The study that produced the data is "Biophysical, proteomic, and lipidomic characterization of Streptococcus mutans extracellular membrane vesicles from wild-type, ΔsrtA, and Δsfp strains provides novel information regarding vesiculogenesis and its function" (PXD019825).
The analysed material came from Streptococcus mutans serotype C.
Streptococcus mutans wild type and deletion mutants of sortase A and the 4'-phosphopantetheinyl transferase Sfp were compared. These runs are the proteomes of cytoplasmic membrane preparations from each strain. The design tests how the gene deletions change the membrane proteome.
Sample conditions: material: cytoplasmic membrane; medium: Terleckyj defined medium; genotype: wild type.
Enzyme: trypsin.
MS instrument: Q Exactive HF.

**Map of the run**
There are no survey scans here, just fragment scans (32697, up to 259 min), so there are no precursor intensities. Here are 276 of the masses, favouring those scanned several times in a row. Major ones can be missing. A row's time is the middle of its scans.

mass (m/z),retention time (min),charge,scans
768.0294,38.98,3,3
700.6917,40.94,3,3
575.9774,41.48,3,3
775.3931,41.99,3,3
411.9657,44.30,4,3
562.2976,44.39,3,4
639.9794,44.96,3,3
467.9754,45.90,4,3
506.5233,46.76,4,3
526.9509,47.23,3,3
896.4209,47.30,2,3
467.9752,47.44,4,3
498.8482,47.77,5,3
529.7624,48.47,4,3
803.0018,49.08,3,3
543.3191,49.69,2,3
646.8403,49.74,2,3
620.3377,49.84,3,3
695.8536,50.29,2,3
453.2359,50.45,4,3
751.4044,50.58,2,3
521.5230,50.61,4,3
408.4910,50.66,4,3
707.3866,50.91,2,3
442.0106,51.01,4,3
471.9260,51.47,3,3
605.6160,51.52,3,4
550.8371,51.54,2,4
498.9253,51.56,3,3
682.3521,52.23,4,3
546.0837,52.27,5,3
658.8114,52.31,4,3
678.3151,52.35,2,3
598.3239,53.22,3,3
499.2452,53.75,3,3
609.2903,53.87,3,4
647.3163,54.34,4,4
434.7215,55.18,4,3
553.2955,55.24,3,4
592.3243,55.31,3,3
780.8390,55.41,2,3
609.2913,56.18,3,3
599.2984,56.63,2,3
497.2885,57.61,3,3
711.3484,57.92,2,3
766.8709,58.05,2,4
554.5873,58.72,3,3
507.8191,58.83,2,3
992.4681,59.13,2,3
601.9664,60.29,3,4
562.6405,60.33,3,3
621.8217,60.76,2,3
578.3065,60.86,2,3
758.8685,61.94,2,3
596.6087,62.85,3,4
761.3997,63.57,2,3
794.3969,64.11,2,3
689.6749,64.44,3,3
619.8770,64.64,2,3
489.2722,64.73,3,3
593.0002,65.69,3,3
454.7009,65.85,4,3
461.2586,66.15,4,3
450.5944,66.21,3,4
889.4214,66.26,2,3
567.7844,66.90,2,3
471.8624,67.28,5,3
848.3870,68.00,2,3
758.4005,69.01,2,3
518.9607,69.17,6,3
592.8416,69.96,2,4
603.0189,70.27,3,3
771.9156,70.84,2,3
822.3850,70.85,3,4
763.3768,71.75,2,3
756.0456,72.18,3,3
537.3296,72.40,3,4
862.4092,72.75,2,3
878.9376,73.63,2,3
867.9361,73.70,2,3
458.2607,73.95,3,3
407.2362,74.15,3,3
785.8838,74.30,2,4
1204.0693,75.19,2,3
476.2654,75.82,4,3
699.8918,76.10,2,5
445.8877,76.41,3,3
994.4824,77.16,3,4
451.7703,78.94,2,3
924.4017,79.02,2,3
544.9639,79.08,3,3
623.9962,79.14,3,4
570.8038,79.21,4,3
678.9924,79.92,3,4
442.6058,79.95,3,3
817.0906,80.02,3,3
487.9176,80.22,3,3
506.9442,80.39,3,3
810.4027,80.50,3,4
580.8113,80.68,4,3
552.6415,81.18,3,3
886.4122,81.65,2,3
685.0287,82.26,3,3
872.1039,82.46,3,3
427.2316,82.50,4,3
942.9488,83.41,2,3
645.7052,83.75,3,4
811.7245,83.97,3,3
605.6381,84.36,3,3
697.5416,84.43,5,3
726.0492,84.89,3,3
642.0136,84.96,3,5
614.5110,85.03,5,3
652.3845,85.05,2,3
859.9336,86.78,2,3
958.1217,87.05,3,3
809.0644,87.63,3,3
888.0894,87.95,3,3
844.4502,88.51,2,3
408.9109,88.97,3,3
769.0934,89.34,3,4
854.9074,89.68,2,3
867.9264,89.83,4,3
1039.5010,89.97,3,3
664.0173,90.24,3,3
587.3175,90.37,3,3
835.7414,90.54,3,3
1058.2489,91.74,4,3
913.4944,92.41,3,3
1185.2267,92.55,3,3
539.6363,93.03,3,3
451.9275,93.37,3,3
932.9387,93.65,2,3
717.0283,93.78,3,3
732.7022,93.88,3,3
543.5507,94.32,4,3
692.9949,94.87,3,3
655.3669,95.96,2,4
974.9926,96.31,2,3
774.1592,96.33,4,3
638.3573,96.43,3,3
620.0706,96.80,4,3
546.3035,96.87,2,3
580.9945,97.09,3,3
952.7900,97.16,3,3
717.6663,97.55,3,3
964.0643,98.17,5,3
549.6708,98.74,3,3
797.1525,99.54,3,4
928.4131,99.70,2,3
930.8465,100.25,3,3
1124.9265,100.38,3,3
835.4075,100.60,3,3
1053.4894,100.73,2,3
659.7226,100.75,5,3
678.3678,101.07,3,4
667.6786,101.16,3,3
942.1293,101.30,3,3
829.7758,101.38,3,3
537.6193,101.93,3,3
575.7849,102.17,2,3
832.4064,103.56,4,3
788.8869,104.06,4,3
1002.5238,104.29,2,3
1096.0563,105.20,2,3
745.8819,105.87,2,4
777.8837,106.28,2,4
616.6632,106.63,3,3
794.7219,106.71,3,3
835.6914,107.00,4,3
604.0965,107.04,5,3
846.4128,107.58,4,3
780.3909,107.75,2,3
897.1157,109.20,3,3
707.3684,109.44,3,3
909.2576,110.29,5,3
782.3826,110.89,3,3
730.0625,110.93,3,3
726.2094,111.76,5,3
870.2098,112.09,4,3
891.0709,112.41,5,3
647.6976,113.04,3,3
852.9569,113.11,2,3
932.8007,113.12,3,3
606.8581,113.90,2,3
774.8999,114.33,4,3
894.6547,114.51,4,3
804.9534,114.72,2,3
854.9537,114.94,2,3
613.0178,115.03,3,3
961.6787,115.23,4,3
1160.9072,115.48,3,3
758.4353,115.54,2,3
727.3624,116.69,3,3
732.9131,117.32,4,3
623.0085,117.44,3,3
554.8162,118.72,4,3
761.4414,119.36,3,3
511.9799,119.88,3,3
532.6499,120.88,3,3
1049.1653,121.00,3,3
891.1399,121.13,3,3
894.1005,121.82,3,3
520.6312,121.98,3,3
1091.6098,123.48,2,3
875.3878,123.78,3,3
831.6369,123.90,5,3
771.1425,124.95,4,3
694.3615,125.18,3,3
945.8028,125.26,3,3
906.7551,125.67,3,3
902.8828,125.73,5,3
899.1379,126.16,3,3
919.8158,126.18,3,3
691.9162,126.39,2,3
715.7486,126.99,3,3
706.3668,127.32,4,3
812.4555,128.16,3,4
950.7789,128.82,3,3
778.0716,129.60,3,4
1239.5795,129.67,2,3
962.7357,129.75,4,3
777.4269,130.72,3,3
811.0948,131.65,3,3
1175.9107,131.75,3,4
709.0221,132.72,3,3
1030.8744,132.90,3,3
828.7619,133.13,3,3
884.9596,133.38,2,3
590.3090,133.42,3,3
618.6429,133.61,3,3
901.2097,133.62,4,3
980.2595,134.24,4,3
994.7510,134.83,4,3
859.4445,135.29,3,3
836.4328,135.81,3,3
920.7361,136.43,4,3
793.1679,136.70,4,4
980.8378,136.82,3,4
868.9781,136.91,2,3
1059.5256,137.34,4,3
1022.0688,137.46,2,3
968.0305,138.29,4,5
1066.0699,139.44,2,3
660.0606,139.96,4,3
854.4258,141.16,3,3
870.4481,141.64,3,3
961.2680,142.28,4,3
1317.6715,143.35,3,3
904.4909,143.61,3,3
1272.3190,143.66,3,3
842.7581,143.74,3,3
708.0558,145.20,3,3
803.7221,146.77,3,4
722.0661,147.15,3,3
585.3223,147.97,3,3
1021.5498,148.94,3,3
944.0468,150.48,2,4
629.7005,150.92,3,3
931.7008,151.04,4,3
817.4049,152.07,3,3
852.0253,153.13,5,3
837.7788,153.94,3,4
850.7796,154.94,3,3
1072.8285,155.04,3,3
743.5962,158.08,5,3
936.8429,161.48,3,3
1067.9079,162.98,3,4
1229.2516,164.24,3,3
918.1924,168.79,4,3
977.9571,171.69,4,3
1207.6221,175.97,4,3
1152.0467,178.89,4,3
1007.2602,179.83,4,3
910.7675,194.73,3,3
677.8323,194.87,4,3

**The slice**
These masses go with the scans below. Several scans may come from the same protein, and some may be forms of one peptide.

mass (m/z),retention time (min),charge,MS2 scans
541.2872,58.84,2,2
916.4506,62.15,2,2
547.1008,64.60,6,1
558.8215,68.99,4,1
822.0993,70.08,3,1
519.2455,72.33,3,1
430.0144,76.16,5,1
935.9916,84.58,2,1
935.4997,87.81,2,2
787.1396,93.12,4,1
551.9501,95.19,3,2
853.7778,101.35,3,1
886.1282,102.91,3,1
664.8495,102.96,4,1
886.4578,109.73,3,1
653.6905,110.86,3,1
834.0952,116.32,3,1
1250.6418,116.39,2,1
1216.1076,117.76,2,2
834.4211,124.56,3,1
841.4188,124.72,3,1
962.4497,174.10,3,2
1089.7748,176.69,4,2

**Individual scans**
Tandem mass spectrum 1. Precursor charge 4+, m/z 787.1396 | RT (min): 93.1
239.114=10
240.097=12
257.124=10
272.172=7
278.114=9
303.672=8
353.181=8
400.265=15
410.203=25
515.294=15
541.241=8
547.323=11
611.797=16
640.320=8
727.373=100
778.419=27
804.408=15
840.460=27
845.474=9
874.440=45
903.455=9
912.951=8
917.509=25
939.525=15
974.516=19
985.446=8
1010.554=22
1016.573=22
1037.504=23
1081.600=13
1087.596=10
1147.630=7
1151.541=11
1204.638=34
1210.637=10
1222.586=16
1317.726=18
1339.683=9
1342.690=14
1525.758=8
Peptide call: VRLQDDFYNAVNGQWEEAAVIPDDKPR
Assignment confidence: 99%
Protein: Endopeptidase (IGS65_006990, A0AAX1K123)
Peak annotations:
* 272.172 = y2 +PR
* 400.265 = y3 +K
* 515.294 = y4 +D
* 840.460 = y7 +IPD
* 939.525 = y8 +V
* 1010.554 = y9 +A
* 1081.600 = y10 +A
* 1210.637 = y11 +E
* 1339.683 = y12 +E
* 1525.758 = y13 +W
* 912.951 = y16++ +NGQ
* 727.373 = b6
* 874.440 = b7 +F
* 1037.504 = b8 +Y
* 1151.541 = b9 +N
* 1222.586 = b10 +A
* 611.797 = b10++
* 278.114 = internal YN
Looks chimeric with: QQIGMVLQETWLK/2 at m/z 787.42, with b2 257.124, y4 547.323, y7 917.509, y8 1016.573, y10 1204.638, y11 1317.726

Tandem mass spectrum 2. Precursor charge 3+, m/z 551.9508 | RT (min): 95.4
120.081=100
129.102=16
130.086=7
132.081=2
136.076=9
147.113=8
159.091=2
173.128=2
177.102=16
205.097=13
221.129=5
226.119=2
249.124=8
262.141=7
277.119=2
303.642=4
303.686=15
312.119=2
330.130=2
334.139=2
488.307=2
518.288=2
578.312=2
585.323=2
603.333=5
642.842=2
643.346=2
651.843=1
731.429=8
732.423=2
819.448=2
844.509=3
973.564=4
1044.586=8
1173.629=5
Peptide call: FGFEEAEIKDLLDK
Assignment confidence: 99%
Protein: Endopeptidase (IGS65_006990, A0AAX1K123)
Peak annotations:
* 147.113 = y1 +K
* 262.141 = y2 +D
* 488.307 = y4 +LL
* 603.333 = y5 +D
* 731.429 = y6 +K
* 844.509 = y7 +I
* 973.564 = y8 +E
* 1044.586 = y9 +A
* 1173.629 = y10 +E
* 651.843 = y11++ +E
* 205.097 = b2 +FG
* 129.102 = y1-H2O
* 130.086 = y1-NH3
* 585.323 = y5-H2O
* 578.312 = y10-H2O++
* 642.842 = y11-H2O++
* 177.102 = a2
* 249.124 = internal FE-CO
* 277.119 = internal FE
* 312.119 = internal EEA-H2O
* 330.130 = internal EEA
* 334.139 = internal GFE
* 120.081 = immonium F
* 643.346 = y11-H2O++ isotope

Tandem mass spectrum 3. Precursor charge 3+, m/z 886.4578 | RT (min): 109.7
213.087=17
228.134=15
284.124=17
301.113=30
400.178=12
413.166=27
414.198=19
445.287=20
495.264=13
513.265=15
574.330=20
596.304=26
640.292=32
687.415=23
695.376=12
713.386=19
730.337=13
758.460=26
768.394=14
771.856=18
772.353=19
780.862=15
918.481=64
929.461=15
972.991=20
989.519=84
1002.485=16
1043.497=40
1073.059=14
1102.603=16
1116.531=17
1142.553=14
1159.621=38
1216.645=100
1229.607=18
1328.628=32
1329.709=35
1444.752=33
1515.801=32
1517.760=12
Peptide call: VN(+0.98)GQLTVSENVADLGGLAC(+57.02)ALEAAKR
Assignment confidence: 95%
Protein: Endopeptidase (IGS65_006990, A0AAX1K123)
Peak annotations:
* 445.287 = y4
* 574.330 = y5 +E
* 687.415 = y6 +L
* 758.460 = y7 +A
* 918.481 = y8 +C(+57.02)
* 989.519 = y9 +A
* 495.264 = y9++
* 1102.603 = y10 +L
* 1159.621 = y11 +G
* 1216.645 = y12 +G
* 1444.752 = y14 +DL
* 1515.801 = y15 +A
* 972.991 = y19++
* 1073.059 = y21++ +TV
* 400.178 = b4
* 513.265 = b5 +L
* 713.386 = b7 +TV
* 929.461 = b9 +SE
* 1043.497 = b10 +N
* 1142.553 = b11 +V
* 1328.628 = b13 +AD
* 596.304 = b6-H2O
* 695.376 = b7-H2O
* 228.134 = internal LGG
* 301.113 = internal N(+0.98)GQ
* 414.198 = internal N(+0.98)GQL

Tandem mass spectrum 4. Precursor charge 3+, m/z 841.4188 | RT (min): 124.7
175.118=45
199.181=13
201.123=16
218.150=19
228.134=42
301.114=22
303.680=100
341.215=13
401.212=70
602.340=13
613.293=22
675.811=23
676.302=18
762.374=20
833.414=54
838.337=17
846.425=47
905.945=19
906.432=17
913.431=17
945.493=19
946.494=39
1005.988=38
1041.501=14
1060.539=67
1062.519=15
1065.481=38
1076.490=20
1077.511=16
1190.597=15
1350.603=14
Peptide call: VNGQLTVSENVADLGGLAC(+57.02)ALEAAK with a sodium ion in place of a proton (+21.982 Da); the site is not settled
Assignment confidence: 40%
Protein: Endopeptidase (IGS65_006990, A0AAX1K123), if the peptide is right
Peak annotations:
* 218.150 = y2 +AK
* 602.340 = y6
* 762.374 = y7 +C(+57.02)
* 833.414 = y8 +A
* 946.494 = y9 +L
* 1060.539 = y11 +GG
* 905.945 = y18++
* 1005.988 = y20++ +TV
* 1062.519 = y21++ +L
* 201.123 = y2-NH3
* 228.134 = internal LGG
* 341.215 = internal LGGL

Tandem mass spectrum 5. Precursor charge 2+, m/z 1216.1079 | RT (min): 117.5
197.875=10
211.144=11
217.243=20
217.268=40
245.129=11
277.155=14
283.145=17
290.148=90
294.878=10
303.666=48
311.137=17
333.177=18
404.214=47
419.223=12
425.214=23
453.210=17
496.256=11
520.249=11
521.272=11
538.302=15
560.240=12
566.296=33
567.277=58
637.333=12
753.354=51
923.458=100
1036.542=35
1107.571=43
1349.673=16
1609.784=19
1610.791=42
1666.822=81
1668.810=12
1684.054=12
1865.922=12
Peptide call: AAFYLAQGPYNQALGLWYAGEK
Assignment confidence: 99%
Protein: Endopeptidase (IGS65_006990, A0AAX1K123)
Peak annotations:
* 333.177 = y3 +GEK
* 404.214 = y4 +A
* 567.277 = y5 +Y
* 753.354 = y6 +W
* 923.458 = y8 +GL
* 1036.542 = y9 +L
* 1107.571 = y10 +A
* 1349.673 = y12 +NQ
* 1609.784 = y14 +PY
* 1666.822 = y15 +G
* 1865.922 = y17 +AQ
* 290.148 = b3 +AAF
* 453.210 = b4 +Y
* 566.296 = b5 +L
* 637.333 = b6 +A
* 425.214 = a4
* 538.302 = a5
* 277.155 = internal YL
* 283.145 = internal FY-CO
* 311.137 = internal FY

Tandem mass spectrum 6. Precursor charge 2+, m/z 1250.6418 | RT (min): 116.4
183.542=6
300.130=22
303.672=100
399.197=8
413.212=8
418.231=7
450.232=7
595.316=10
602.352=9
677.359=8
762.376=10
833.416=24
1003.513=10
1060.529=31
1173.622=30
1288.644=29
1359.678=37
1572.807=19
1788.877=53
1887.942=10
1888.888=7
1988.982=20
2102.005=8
Peptide call: VNGQLTVSENVADLGGLAC(+57.02)ALEAAK
Assignment confidence: 99%
Protein: Endopeptidase (IGS65_006990, A0AAX1K123)
Peak annotations:
* 418.231 = y4
* 602.352 = y6 +AL
* 762.376 = y7 +C(+57.02)
* 833.416 = y8 +A
* 1003.513 = y10 +GL
* 1060.529 = y11 +G
* 1173.622 = y12 +L
* 1288.644 = y13 +D
* 1359.678 = y14 +A
* 1572.807 = y16 +NV
* 1788.877 = y18 +SE
* 1887.942 = y19 +V
* 1988.982 = y20 +T
* 399.197 = b4
* 595.316 = b6-H2O
* 300.130 = internal NGQ
* 413.212 = internal NGQL

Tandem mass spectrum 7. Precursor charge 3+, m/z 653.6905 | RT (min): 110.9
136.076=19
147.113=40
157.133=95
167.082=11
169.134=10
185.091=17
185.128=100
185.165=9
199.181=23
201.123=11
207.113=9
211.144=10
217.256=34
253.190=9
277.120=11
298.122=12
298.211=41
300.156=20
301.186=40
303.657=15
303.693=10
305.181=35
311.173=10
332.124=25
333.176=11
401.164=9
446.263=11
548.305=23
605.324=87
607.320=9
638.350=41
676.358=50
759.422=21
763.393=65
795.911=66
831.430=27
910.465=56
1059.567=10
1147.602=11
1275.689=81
Peptide call: LALAPSMPGQVIALELGEK + a sodium ion in place of a proton (+21.982 Da) (site open)
Assignment confidence: 40%
Protein: HTH DNA-binding protein (SMU_329, Q8DVY0), if the peptide is right
Peak annotations:
* 147.113 = y1 +K
* 333.176 = y3 +GE
* 446.263 = y4 +L
* 1275.689 = y12
* 638.350 = y12++
* 795.911 = y15++ +PSM
* 831.430 = y16++ +A
* 185.128 = b2 +LA
* 298.211 = b3 +L
* 763.393 = y7-H2O
* 157.133 = a2
* 167.082 = internal PS-H2O
* 185.091 = internal PS
* 300.156 = internal LGE

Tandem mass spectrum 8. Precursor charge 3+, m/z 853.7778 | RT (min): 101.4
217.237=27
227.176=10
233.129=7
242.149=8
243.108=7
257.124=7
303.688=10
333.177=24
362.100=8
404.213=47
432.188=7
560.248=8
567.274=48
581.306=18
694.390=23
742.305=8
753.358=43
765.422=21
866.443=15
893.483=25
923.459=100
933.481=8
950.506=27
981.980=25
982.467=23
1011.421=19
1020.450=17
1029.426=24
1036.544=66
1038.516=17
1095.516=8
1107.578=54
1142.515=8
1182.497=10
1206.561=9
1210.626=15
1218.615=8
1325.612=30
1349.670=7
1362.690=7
Compared with scan 5, the neutral mass is about 128.11 Da heavier. The peaks in common include scan 5's y3, y4, y5, y6, y8, y9, y10 and y12. Shifted by that mass: that scan's b4 to 581.306 (b5 here), b5 to 694.390 (b6 here).
Peptide call: KAAFYLAQGPYNQALGLWYAGEK
Assignment confidence: 90%
Protein: Endopeptidase (IGS65_006990, A0AAX1K123)
Peak annotations:
* 333.177 = y3 +GEK
* 404.213 = y4 +A
* 567.274 = y5 +Y
* 753.358 = y6 +W
* 866.443 = y7 +L
* 923.459 = y8 +G
* 1036.544 = y9 +L
* 1107.578 = y10 +A
* 1349.670 = y12 +NQ
* 581.306 = b5
* 694.390 = b6 +L
* 765.422 = b7 +A
* 893.483 = b8 +Q
* 950.506 = b9 +G
* 1210.626 = b11 +PY
* 1218.615 = y11-NH3
* 242.149 = internal ALG
* 243.108 = internal NQ
* 257.124 = internal AQG
* 432.188 = internal GPYN

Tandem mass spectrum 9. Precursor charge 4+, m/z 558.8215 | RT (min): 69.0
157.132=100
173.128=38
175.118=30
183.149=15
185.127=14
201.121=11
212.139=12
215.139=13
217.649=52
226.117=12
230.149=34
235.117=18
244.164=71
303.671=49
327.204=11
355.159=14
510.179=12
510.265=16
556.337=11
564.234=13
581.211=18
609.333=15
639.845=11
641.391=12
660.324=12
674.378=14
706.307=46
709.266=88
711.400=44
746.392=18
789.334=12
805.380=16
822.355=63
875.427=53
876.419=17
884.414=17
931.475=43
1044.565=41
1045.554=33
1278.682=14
Peptide call: AITKLNVITPHIGYPEQLPK
Assignment confidence: 90%
Protein: Endopeptidase (IGS65_006990, A0AAX1K123)
Peak annotations:
* 244.164 = y2 +PK
* 711.400 = y6
* 931.475 = y8 +GY
* 1044.565 = y9 +I
* 1278.682 = y11 +PH
* 639.845 = y11++
* 185.127 = b2 +AI
* 641.391 = b6
* 157.132 = a2
* 327.204 = internal LNV
* 355.159 = internal PEQ

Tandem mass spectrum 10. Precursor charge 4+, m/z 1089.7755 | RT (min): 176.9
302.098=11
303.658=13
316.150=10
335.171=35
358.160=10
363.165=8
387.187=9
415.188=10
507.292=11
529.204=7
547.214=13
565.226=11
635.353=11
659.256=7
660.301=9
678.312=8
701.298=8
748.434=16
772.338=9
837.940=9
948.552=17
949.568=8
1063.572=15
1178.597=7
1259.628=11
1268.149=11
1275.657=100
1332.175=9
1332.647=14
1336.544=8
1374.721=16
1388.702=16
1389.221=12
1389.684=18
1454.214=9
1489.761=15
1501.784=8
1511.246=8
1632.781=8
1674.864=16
Peptide call: TGGFSDLADDIEDLMLETTDKWLDGKDVPDDSILQNFVK
Assignment confidence: 90%
Protein: Endopeptidase (IGS65_006990, A0AAX1K123)
Peak annotations:
* 507.292 = y4
* 635.353 = y5 +Q
* 748.434 = y6 +L
* 948.552 = y8 +SI
* 1063.572 = y9 +D
* 1178.597 = y10 +D
* 1275.657 = y11 +P
* 1374.721 = y12 +V
* 1489.761 = y13 +D
* 1674.864 = y15 +GK
* 837.940 = y15++
* 1332.175 = y23++
* 1388.702 = y24++ +L
* 1454.214 = y25++ +M
* 1632.781 = y28++ +EDL
* 363.165 = b4
* 565.226 = b6 +SD
* 678.312 = b7 +L
* 1336.544 = b13
* 1501.784 = y26-H2O++
* 547.214 = b6-H2O
* 660.301 = b7-H2O
* 335.171 = a4
* 302.098 = internal ADD
* 316.150 = internal SDL
* 358.160 = internal DIE
* 387.187 = internal SDLA

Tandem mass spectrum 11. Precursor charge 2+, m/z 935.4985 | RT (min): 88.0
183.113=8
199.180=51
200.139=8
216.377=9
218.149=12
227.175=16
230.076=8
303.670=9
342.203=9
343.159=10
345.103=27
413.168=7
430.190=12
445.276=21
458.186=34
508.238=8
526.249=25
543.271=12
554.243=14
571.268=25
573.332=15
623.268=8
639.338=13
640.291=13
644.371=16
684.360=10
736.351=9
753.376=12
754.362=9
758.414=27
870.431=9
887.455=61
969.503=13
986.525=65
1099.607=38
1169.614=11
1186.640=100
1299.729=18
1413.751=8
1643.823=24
Peptide call: IIDDNLSLVENAQNLAK
Assignment confidence: 99%
Protein: a variant or close relative of Endopeptidase (IGS65_006990, A0AAX1K123)
Peak annotations:
* 218.149 = y2 +AK
* 445.276 = y4 +NL
* 573.332 = y5 +Q
* 644.371 = y6 +A
* 758.414 = y7 +N
* 887.455 = y8 +E
* 986.525 = y9 +V
* 1099.607 = y10 +L
* 1186.640 = y11 +S
* 1299.729 = y12 +L
* 1643.823 = y15 +DDN
* 227.175 = b2 +II
* 342.203 = b3 +D
* 571.268 = b5 +DN
* 684.360 = b6 +L
* 200.139 = y2-H2O
* 870.431 = y8-NH3
* 969.503 = y9-NH3
* 1169.614 = y11-NH3
* 554.243 = b5-NH3
* 753.376 = b7-H2O
* 754.362 = b7-NH3
* 199.180 = a2
* 230.076 = internal DN
* 343.159 = internal DNL
* 345.103 = internal DDN
* 430.190 = internal DNLS
* 458.186 = internal IDDN

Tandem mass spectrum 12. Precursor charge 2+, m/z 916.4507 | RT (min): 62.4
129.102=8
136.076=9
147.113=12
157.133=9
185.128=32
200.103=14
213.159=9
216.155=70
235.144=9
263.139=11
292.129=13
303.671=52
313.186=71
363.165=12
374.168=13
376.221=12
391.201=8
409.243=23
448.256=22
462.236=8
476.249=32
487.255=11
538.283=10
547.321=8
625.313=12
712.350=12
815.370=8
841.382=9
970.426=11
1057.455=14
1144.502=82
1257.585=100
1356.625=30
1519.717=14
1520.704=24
Peptide call: LAQYVLSSEESSEYVK
Assignment confidence: 99%
Protein: Endopeptidase (IGS65_006990, A0AAX1K123)
Peak annotations:
* 147.113 = y1 +K
* 409.243 = y3 +YV
* 538.283 = y4 +E
* 625.313 = y5 +S
* 712.350 = y6 +S
* 841.382 = y7 +E
* 970.426 = y8 +E
* 1057.455 = y9 +S
* 1144.502 = y10 +S
* 1257.585 = y11 +L
* 1519.717 = y13 +YV
* 185.128 = b2 +LA
* 313.186 = b3 +Q
* 476.249 = b4 +Y
* 129.102 = y1-H2O
* 815.370 = y14-H2O++
* 157.133 = a2
* 448.256 = a4
* 200.103 = internal AQ
* 213.159 = internal VL
* 235.144 = internal YV-CO
* 263.139 = internal YV
* 292.129 = internal QY
* 363.165 = internal AQY
* 376.221 = internal YVL
* 462.236 = internal AQYV
* 136.076 = immonium Y

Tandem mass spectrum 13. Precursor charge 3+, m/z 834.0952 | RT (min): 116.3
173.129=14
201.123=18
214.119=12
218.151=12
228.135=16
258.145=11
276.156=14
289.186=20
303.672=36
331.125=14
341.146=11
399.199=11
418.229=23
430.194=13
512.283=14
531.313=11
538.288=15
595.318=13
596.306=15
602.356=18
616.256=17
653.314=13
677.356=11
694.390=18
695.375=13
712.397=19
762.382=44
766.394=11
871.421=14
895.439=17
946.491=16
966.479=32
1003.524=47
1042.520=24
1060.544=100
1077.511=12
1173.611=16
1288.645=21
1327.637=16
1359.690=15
Same neutral mass as scan 6, at another charge and at about the same time. The peaks in common include that scan's b4, y4, y6, y7, y10, y11, y13 and y14.
Peptide call: VNGQLTVSENVADLGGLAC(+57.02)ALEAAK
Assignment confidence: 99%
Protein: Endopeptidase (IGS65_006990, A0AAX1K123)
Peak annotations:
* 218.151 = y2 +AK
* 289.186 = y3 +A
* 418.229 = y4 +E
* 531.313 = y5 +L
* 602.356 = y6 +A
* 762.382 = y7 +C(+57.02)
* 946.491 = y9 +LA
* 1003.524 = y10 +G
* 1060.544 = y11 +G
* 1288.645 = y13 +DL
* 1359.690 = y14 +A
* 214.119 = b2 +VN
* 399.199 = b4 +GQ
* 512.283 = b5 +L
* 712.397 = b7 +TV
* 1042.520 = b10 +SEN
* 1327.637 = b13 +VAD
* 201.123 = y2-NH3
* 595.318 = b6-H2O
* 596.306 = b6-NH3
* 694.390 = b7-H2O
* 695.375 = b7-NH3
* 228.135 = internal LGG
* 331.125 = internal SEN
* 430.194 = internal VSEN

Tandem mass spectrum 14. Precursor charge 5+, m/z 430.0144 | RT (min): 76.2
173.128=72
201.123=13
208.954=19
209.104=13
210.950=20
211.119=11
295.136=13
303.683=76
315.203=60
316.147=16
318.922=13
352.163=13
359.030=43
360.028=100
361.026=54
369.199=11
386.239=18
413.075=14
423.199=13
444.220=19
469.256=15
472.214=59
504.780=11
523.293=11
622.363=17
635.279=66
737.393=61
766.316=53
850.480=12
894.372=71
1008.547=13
Peptide call: ARDEYMQMLASIDVHAPAK
Assignment confidence: 99%
Protein: Endopeptidase (IGS65_006990, A0AAX1K123)
Peak annotations:
* 315.203 = y3 +PAK
* 386.239 = y4 +A
* 523.293 = y5 +H
* 622.363 = y6 +V
* 737.393 = y7 +D
* 369.199 = y7++
* 850.480 = y8 +I
* 469.256 = y9++ +S
* 1008.547 = y10 +A
* 504.780 = y10++
* 472.214 = b4
* 635.279 = b5 +Y
* 766.316 = b6 +M
* 894.372 = b7 +Q
* 201.123 = y2-NH3
* 211.119 = b2-NH3
* 444.220 = a4
* 209.104 = internal HA
* 316.147 = internal SID
* 352.163 = internal DVH
* 423.199 = internal DVHA

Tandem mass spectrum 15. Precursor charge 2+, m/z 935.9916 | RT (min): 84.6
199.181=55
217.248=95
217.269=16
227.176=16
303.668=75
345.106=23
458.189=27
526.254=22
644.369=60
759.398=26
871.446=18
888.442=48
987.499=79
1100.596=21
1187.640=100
Compared with scan 11, the neutral mass is about 0.99 Da heavier. Recurring here: that scan's b2 and y6. Moved by the same mass: scan 11's y7 to 759.398, y8 to 888.442, y9 to 987.499, y10 to 1100.596, y11 to 1187.640.
Peptide call: IIDDNLSLVEN(+0.98)AQNLAK
Assignment confidence: 75%
Alternatives: IIDDNLSLVENAQN(+0.98)LAK (10%)
The fragments leave the site open.
Protein: a variant or close relative of Endopeptidase (IGS65_006990, A0AAX1K123)
Peak annotations (top candidate):
* 644.369 = y6
* 759.398 = y7 +N(+0.98)
* 888.442 = y8 +E
* 987.499 = y9 +V
* 1100.596 = y10 +L
* 1187.640 = y11 +S
* 227.176 = b2 +II
* 199.181 = a2
* 345.106 = internal DDN
* 458.189 = internal IDDN

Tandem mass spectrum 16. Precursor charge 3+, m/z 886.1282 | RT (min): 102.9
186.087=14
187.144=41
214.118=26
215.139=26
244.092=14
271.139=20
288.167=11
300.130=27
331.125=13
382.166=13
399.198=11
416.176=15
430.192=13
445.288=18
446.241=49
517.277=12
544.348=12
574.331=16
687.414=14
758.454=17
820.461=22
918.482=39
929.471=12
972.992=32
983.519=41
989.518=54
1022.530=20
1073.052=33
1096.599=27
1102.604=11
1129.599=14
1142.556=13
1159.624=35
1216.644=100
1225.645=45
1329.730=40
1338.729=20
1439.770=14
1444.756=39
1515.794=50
Compared with scan 3, the neutral mass is about 0.99 Da lighter. The peaks in common include that scan's y9, y10, y11, y12, y14, y15, y19++ and y21++. Shifted by that mass: scan 3's b4 to 399.198.
Peptide call: VNGQLTVSENVADLGGLAC(+57.02)ALEAAKR
Assignment confidence: 99%
Protein: Endopeptidase (IGS65_006990, A0AAX1K123)
Peak annotations:
* 445.288 = y4
* 574.331 = y5 +E
* 687.414 = y6 +L
* 758.454 = y7 +A
* 918.482 = y8 +C(+57.02)
* 989.518 = y9 +A
* 1102.604 = y10 +L
* 1159.624 = y11 +G
* 1216.644 = y12 +G
* 1329.730 = y13 +L
* 1444.756 = y14 +D
* 1515.794 = y15 +A
* 929.471 = y18++ +ENV
* 972.992 = y19++ +S
* 1022.530 = y20++ +V
* 1073.052 = y21++ +T
* 1129.599 = y22++ +L
* 214.118 = b2 +VN
* 271.139 = b3 +G
* 399.198 = b4 +Q
* 186.087 = internal GQ
* 187.144 = internal LT-CO
* 215.139 = internal LT
* 244.092 = internal EN
* 300.130 = internal NGQ
* 331.125 = internal SEN
* 430.192 = internal VSEN

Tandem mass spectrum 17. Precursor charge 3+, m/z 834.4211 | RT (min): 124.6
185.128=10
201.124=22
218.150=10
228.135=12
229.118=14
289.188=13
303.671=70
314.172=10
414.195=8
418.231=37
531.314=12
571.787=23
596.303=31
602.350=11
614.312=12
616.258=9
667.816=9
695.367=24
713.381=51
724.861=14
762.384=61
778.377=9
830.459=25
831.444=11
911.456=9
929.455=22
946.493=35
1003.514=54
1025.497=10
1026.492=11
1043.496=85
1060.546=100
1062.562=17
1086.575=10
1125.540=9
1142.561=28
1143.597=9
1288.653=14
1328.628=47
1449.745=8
Compared with scan 6, the neutral mass is about 0.97 Da heavier. Shared peaks include scan 6's y4, y6, y7, y10, y11 and y13.
Peptide call: VN(+0.98)GQLTVSENVADLGGLAC(+57.02)ALEAAK
Assignment confidence: 90%
Protein: Endopeptidase (IGS65_006990, A0AAX1K123)
Peak annotations:
* 218.150 = y2 +AK
* 289.188 = y3 +A
* 418.231 = y4 +E
* 531.314 = y5 +L
* 602.350 = y6 +A
* 762.384 = y7 +C(+57.02)
* 946.493 = y9 +LA
* 1003.514 = y10 +G
* 1060.546 = y11 +G
* 1288.653 = y13 +DL
* 614.312 = b6
* 713.381 = b7 +V
* 929.455 = b9 +SE
* 1043.496 = b10 +N
* 1142.561 = b11 +V
* 1328.628 = b13 +AD
* 201.124 = y2-NH3
* 778.377 = y16-NH3++
* 596.303 = b6-H2O
* 695.367 = b7-H2O
* 911.456 = b9-H2O
* 1025.497 = b10-H2O
* 1026.492 = b10-NH3
* 1125.540 = b11-NH3
* 185.128 = internal LA
* 228.135 = internal LGG
* 229.118 = internal DL
* 314.172 = internal ALE
* 414.195 = internal N(+0.98)GQL

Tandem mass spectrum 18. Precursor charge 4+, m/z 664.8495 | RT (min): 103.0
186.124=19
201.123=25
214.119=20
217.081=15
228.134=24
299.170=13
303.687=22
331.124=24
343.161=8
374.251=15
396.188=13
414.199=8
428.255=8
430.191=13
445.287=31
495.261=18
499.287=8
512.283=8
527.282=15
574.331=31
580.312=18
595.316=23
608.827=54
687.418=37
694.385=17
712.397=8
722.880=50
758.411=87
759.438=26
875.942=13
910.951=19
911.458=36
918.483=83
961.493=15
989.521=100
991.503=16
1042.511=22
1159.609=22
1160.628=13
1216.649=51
The same neutral mass as scan 16, at another charge and at about the same time. The peaks in common include scan 16's b2, y4, y5, y6, y8, y9 and y12.
Peptide call: VNGQLTVSENVADLGGLAC(+57.02)ALEAAKR
Assignment confidence: 99%
Protein: Endopeptidase (IGS65_006990, A0AAX1K123)
Peak annotations:
* 374.251 = y3 +AKR
* 445.287 = y4 +A
* 574.331 = y5 +E
* 687.418 = y6 +L
* 918.483 = y8 +C(+57.02)A
* 989.521 = y9 +A
* 495.261 = y9++
* 580.312 = y11++ +GL
* 1216.649 = y12 +G
* 608.827 = y12++
* 722.880 = y14++ +DL
* 214.119 = b2 +VN
* 512.283 = b5 +GQL
* 712.397 = b7 +TV
* 1042.511 = b10 +SEN
* 595.316 = b6-H2O
* 694.385 = b7-H2O
* 911.458 = b9-NH3
* 186.124 = a2
* 201.123 = internal TV
* 217.081 = internal SE
* 228.134 = internal LGG
* 299.170 = internal GQL
* 331.124 = internal SEN
* 343.161 = internal ENV
* 414.199 = internal ENVA
* 430.191 = internal VSEN

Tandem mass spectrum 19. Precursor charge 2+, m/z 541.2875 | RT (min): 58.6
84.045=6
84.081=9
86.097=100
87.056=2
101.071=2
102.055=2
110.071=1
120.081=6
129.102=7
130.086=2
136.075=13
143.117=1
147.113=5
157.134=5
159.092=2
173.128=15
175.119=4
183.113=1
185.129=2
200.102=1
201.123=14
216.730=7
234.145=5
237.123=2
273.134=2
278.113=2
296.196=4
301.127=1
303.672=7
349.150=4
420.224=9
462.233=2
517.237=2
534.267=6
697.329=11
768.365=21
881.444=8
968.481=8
Peptide call: ISIAYNWSK
Assignment confidence: 99%
Protein: Endopeptidase (IGS65_006990, A0AAX1K123)
Peak annotations:
* 147.113 = y1 +K
* 234.145 = y2 +S
* 420.224 = y3 +W
* 534.267 = y4 +N
* 697.329 = y5 +Y
* 768.365 = y6 +A
* 881.444 = y7 +I
* 968.481 = y8 +S
* 201.123 = b2 +IS
* 129.102 = y1-H2O
* 130.086 = y1-NH3
* 517.237 = y4-NH3
* 183.113 = b2-H2O
* 296.196 = b3-H2O
* 173.128 = a2
* 157.134 = internal IA-CO
* 185.129 = internal IA
* 273.134 = internal NW-CO
* 278.113 = internal YN
* 301.127 = internal NW
* 349.150 = internal AYN
* 462.233 = internal IAYN
* 84.081 = immonium K-NH3
* 86.097 = immonium L/I
* 87.056 = immonium N
* 136.075 = immonium Y
* 159.092 = immonium W

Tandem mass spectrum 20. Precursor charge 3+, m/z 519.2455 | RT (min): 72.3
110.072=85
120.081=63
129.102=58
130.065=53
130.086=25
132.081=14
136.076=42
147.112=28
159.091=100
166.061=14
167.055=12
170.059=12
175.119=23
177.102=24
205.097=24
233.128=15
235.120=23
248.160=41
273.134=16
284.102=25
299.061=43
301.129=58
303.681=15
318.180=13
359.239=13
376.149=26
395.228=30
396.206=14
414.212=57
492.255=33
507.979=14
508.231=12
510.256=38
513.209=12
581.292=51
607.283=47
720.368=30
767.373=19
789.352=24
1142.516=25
Peptide call: LYHPYDWADFTK
Assignment confidence: 99%
Protein: Endopeptidase (IGS65_006990, A0AAX1K123)
Peak annotations:
* 147.112 = y1 +K
* 248.160 = y2 +T
* 395.228 = y3 +F
* 510.256 = y4 +D
* 581.292 = y5 +A
* 767.373 = y6 +W
* 1142.516 = y9 +PYD
* 414.212 = b3 +LYH
* 789.352 = b6 +PYD
* 129.102 = y1-H2O
* 130.086 = y1-NH3
* 396.206 = b3-H2O
* 235.120 = internal HP
* 273.134 = internal YH-CO
* 301.129 = internal YH
* 376.149 = internal PYD
* 513.209 = internal HPYD
* 110.072 = immonium H
* 120.081 = immonium F
* 136.076 = immonium Y
* 159.091 = immonium W

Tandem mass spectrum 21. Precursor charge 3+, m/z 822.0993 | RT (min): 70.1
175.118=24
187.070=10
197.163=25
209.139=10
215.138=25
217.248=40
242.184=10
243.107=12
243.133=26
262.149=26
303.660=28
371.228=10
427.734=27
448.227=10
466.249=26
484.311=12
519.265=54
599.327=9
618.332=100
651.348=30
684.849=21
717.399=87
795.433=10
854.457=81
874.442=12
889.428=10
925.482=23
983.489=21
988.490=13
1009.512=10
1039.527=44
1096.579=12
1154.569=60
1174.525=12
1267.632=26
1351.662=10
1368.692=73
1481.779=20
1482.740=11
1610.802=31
Peptide call: KIELQNQEITIDNAHVVAWSR
Assignment confidence: 99%
Protein: HTH DNA-binding protein (SMU_329, Q8DVY0)
Peak annotations:
* 175.118 = y1 +R
* 262.149 = y2 +S
* 448.227 = y3 +W
* 519.265 = y4 +A
* 618.332 = y5 +V
* 717.399 = y6 +V
* 925.482 = y8 +AH
* 1039.527 = y9 +N
* 1154.569 = y10 +D
* 1267.632 = y11 +I
* 1368.692 = y12 +T
* 684.849 = y12++
* 1481.779 = y13 +I
* 1610.802 = y14 +E
* 242.184 = b2 +KI
* 371.228 = b3 +E
* 484.311 = b4 +L
* 854.457 = b7 +QNQ
* 427.734 = b7++
* 983.489 = b8 +E
* 1096.579 = b9 +I
* 599.327 = b10++ +T
* 874.442 = b15++
* 1351.662 = y12-NH3
* 215.138 = internal IT
* 243.107 = internal QN
* 243.133 = internal IE

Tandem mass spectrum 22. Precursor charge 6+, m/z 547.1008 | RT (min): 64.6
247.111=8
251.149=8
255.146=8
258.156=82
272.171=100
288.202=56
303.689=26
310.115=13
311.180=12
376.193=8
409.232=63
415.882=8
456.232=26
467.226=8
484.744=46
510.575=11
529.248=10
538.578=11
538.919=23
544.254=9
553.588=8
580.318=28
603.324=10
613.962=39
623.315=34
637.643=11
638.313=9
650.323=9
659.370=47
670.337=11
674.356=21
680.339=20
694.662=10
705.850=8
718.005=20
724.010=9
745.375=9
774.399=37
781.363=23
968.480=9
Peptide call: no reliable match

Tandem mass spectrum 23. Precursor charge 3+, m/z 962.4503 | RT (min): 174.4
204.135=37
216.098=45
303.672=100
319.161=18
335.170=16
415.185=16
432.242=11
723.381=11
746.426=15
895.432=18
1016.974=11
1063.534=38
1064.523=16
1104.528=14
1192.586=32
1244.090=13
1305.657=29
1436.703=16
Peptide call: TGGFSDLADDIEDLMLETTDKWLDGK
Assignment confidence: 90%
Protein: Endopeptidase (IGS65_006990, A0AAX1K123)
Peak annotations:
* 204.135 = y2 +GK
* 319.161 = y3 +D
* 432.242 = y4 +L
* 746.426 = y6 +KW
* 1063.534 = y9 +TTD
* 1192.586 = y10 +E
* 1305.657 = y11 +L
* 1436.703 = y12 +M
* 1104.528 = y19++
* 216.098 = b3 +TGG
* 415.185 = internal DLAD

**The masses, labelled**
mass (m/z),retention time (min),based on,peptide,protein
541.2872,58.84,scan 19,ISIAYNWSK,Endopeptidase (A0AAX1K123)
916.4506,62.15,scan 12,LAQYVLSSEESSEYVK,Endopeptidase (A0AAX1K123)
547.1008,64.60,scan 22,unknown,-
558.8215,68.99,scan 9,AITKLNVITPHIGYPEQLPK,Endopeptidase (A0AAX1K123)
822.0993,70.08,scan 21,KIELQNQEITIDNAHVVAWSR,HTH DNA-binding protein (Q8DVY0)
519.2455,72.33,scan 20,LYHPYDWADFTK,Endopeptidase (A0AAX1K123)
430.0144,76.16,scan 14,ARDEYMQMLASIDVHAPAK,Endopeptidase (A0AAX1K123)
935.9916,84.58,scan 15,IIDDNLSLVEN(+0.98)AQNLAK (site uncertain),a variant or close relative of Endopeptidase (A0AAX1K123)
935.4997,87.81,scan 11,IIDDNLSLVENAQNLAK,a variant or close relative of Endopeptidase (A0AAX1K123)
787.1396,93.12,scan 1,VRLQDDFYNAVNGQWEEAAVIPDDKPR,Endopeptidase (A0AAX1K123)
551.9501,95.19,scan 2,FGFEEAEIKDLLDK,Endopeptidase (A0AAX1K123)
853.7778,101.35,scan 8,KAAFYLAQGPYNQALGLWYAGEK,Endopeptidase (A0AAX1K123)
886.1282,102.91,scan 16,VNGQLTVSENVADLGGLAC(+57.02)ALEAAKR,Endopeptidase (A0AAX1K123)
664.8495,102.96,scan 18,VNGQLTVSENVADLGGLAC(+57.02)ALEAAKR,Endopeptidase (A0AAX1K123)
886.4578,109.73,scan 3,VN(+0.98)GQLTVSENVADLGGLAC(+57.02)ALEAAKR,Endopeptidase (A0AAX1K123)
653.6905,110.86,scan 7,"LALAPSMPGQVIALELGEK plus a sodium ion in place of a proton (+21.982 Da), site not determined (only a guess)","HTH DNA-binding protein (Q8DVY0), if the peptide is right"
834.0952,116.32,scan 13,VNGQLTVSENVADLGGLAC(+57.02)ALEAAK,Endopeptidase (A0AAX1K123)
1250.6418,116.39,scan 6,VNGQLTVSENVADLGGLAC(+57.02)ALEAAK,Endopeptidase (A0AAX1K123)
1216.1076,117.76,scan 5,AAFYLAQGPYNQALGLWYAGEK,Endopeptidase (A0AAX1K123)
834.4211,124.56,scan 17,VN(+0.98)GQLTVSENVADLGGLAC(+57.02)ALEAAK,Endopeptidase (A0AAX1K123)
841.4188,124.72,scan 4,VNGQLTVSENVADLGGLAC(+57.02)ALEAAK with a sodium ion in place of a proton (+21.982 Da) (unlocalised) (only a guess),"Endopeptidase (A0AAX1K123), if the peptide is right"
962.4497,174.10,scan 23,TGGFSDLADDIEDLMLETTDKWLDGK,Endopeptidase (A0AAX1K123)
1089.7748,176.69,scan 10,TGGFSDLADDIEDLMLETTDKWLDGKDVPDDSILQNFVK,Endopeptidase (A0AAX1K123)

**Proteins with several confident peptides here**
- Scans 1, 2, 3, 5, 6, 8, 9, 10, 11, 12, 13, 14, 15, 16, 17, 18, 19, 20 and 23: 14 peptides of Endopeptidase (IGS65_006990, A0AAX1K123) or of its close relatives. Scan 4 may belong here too.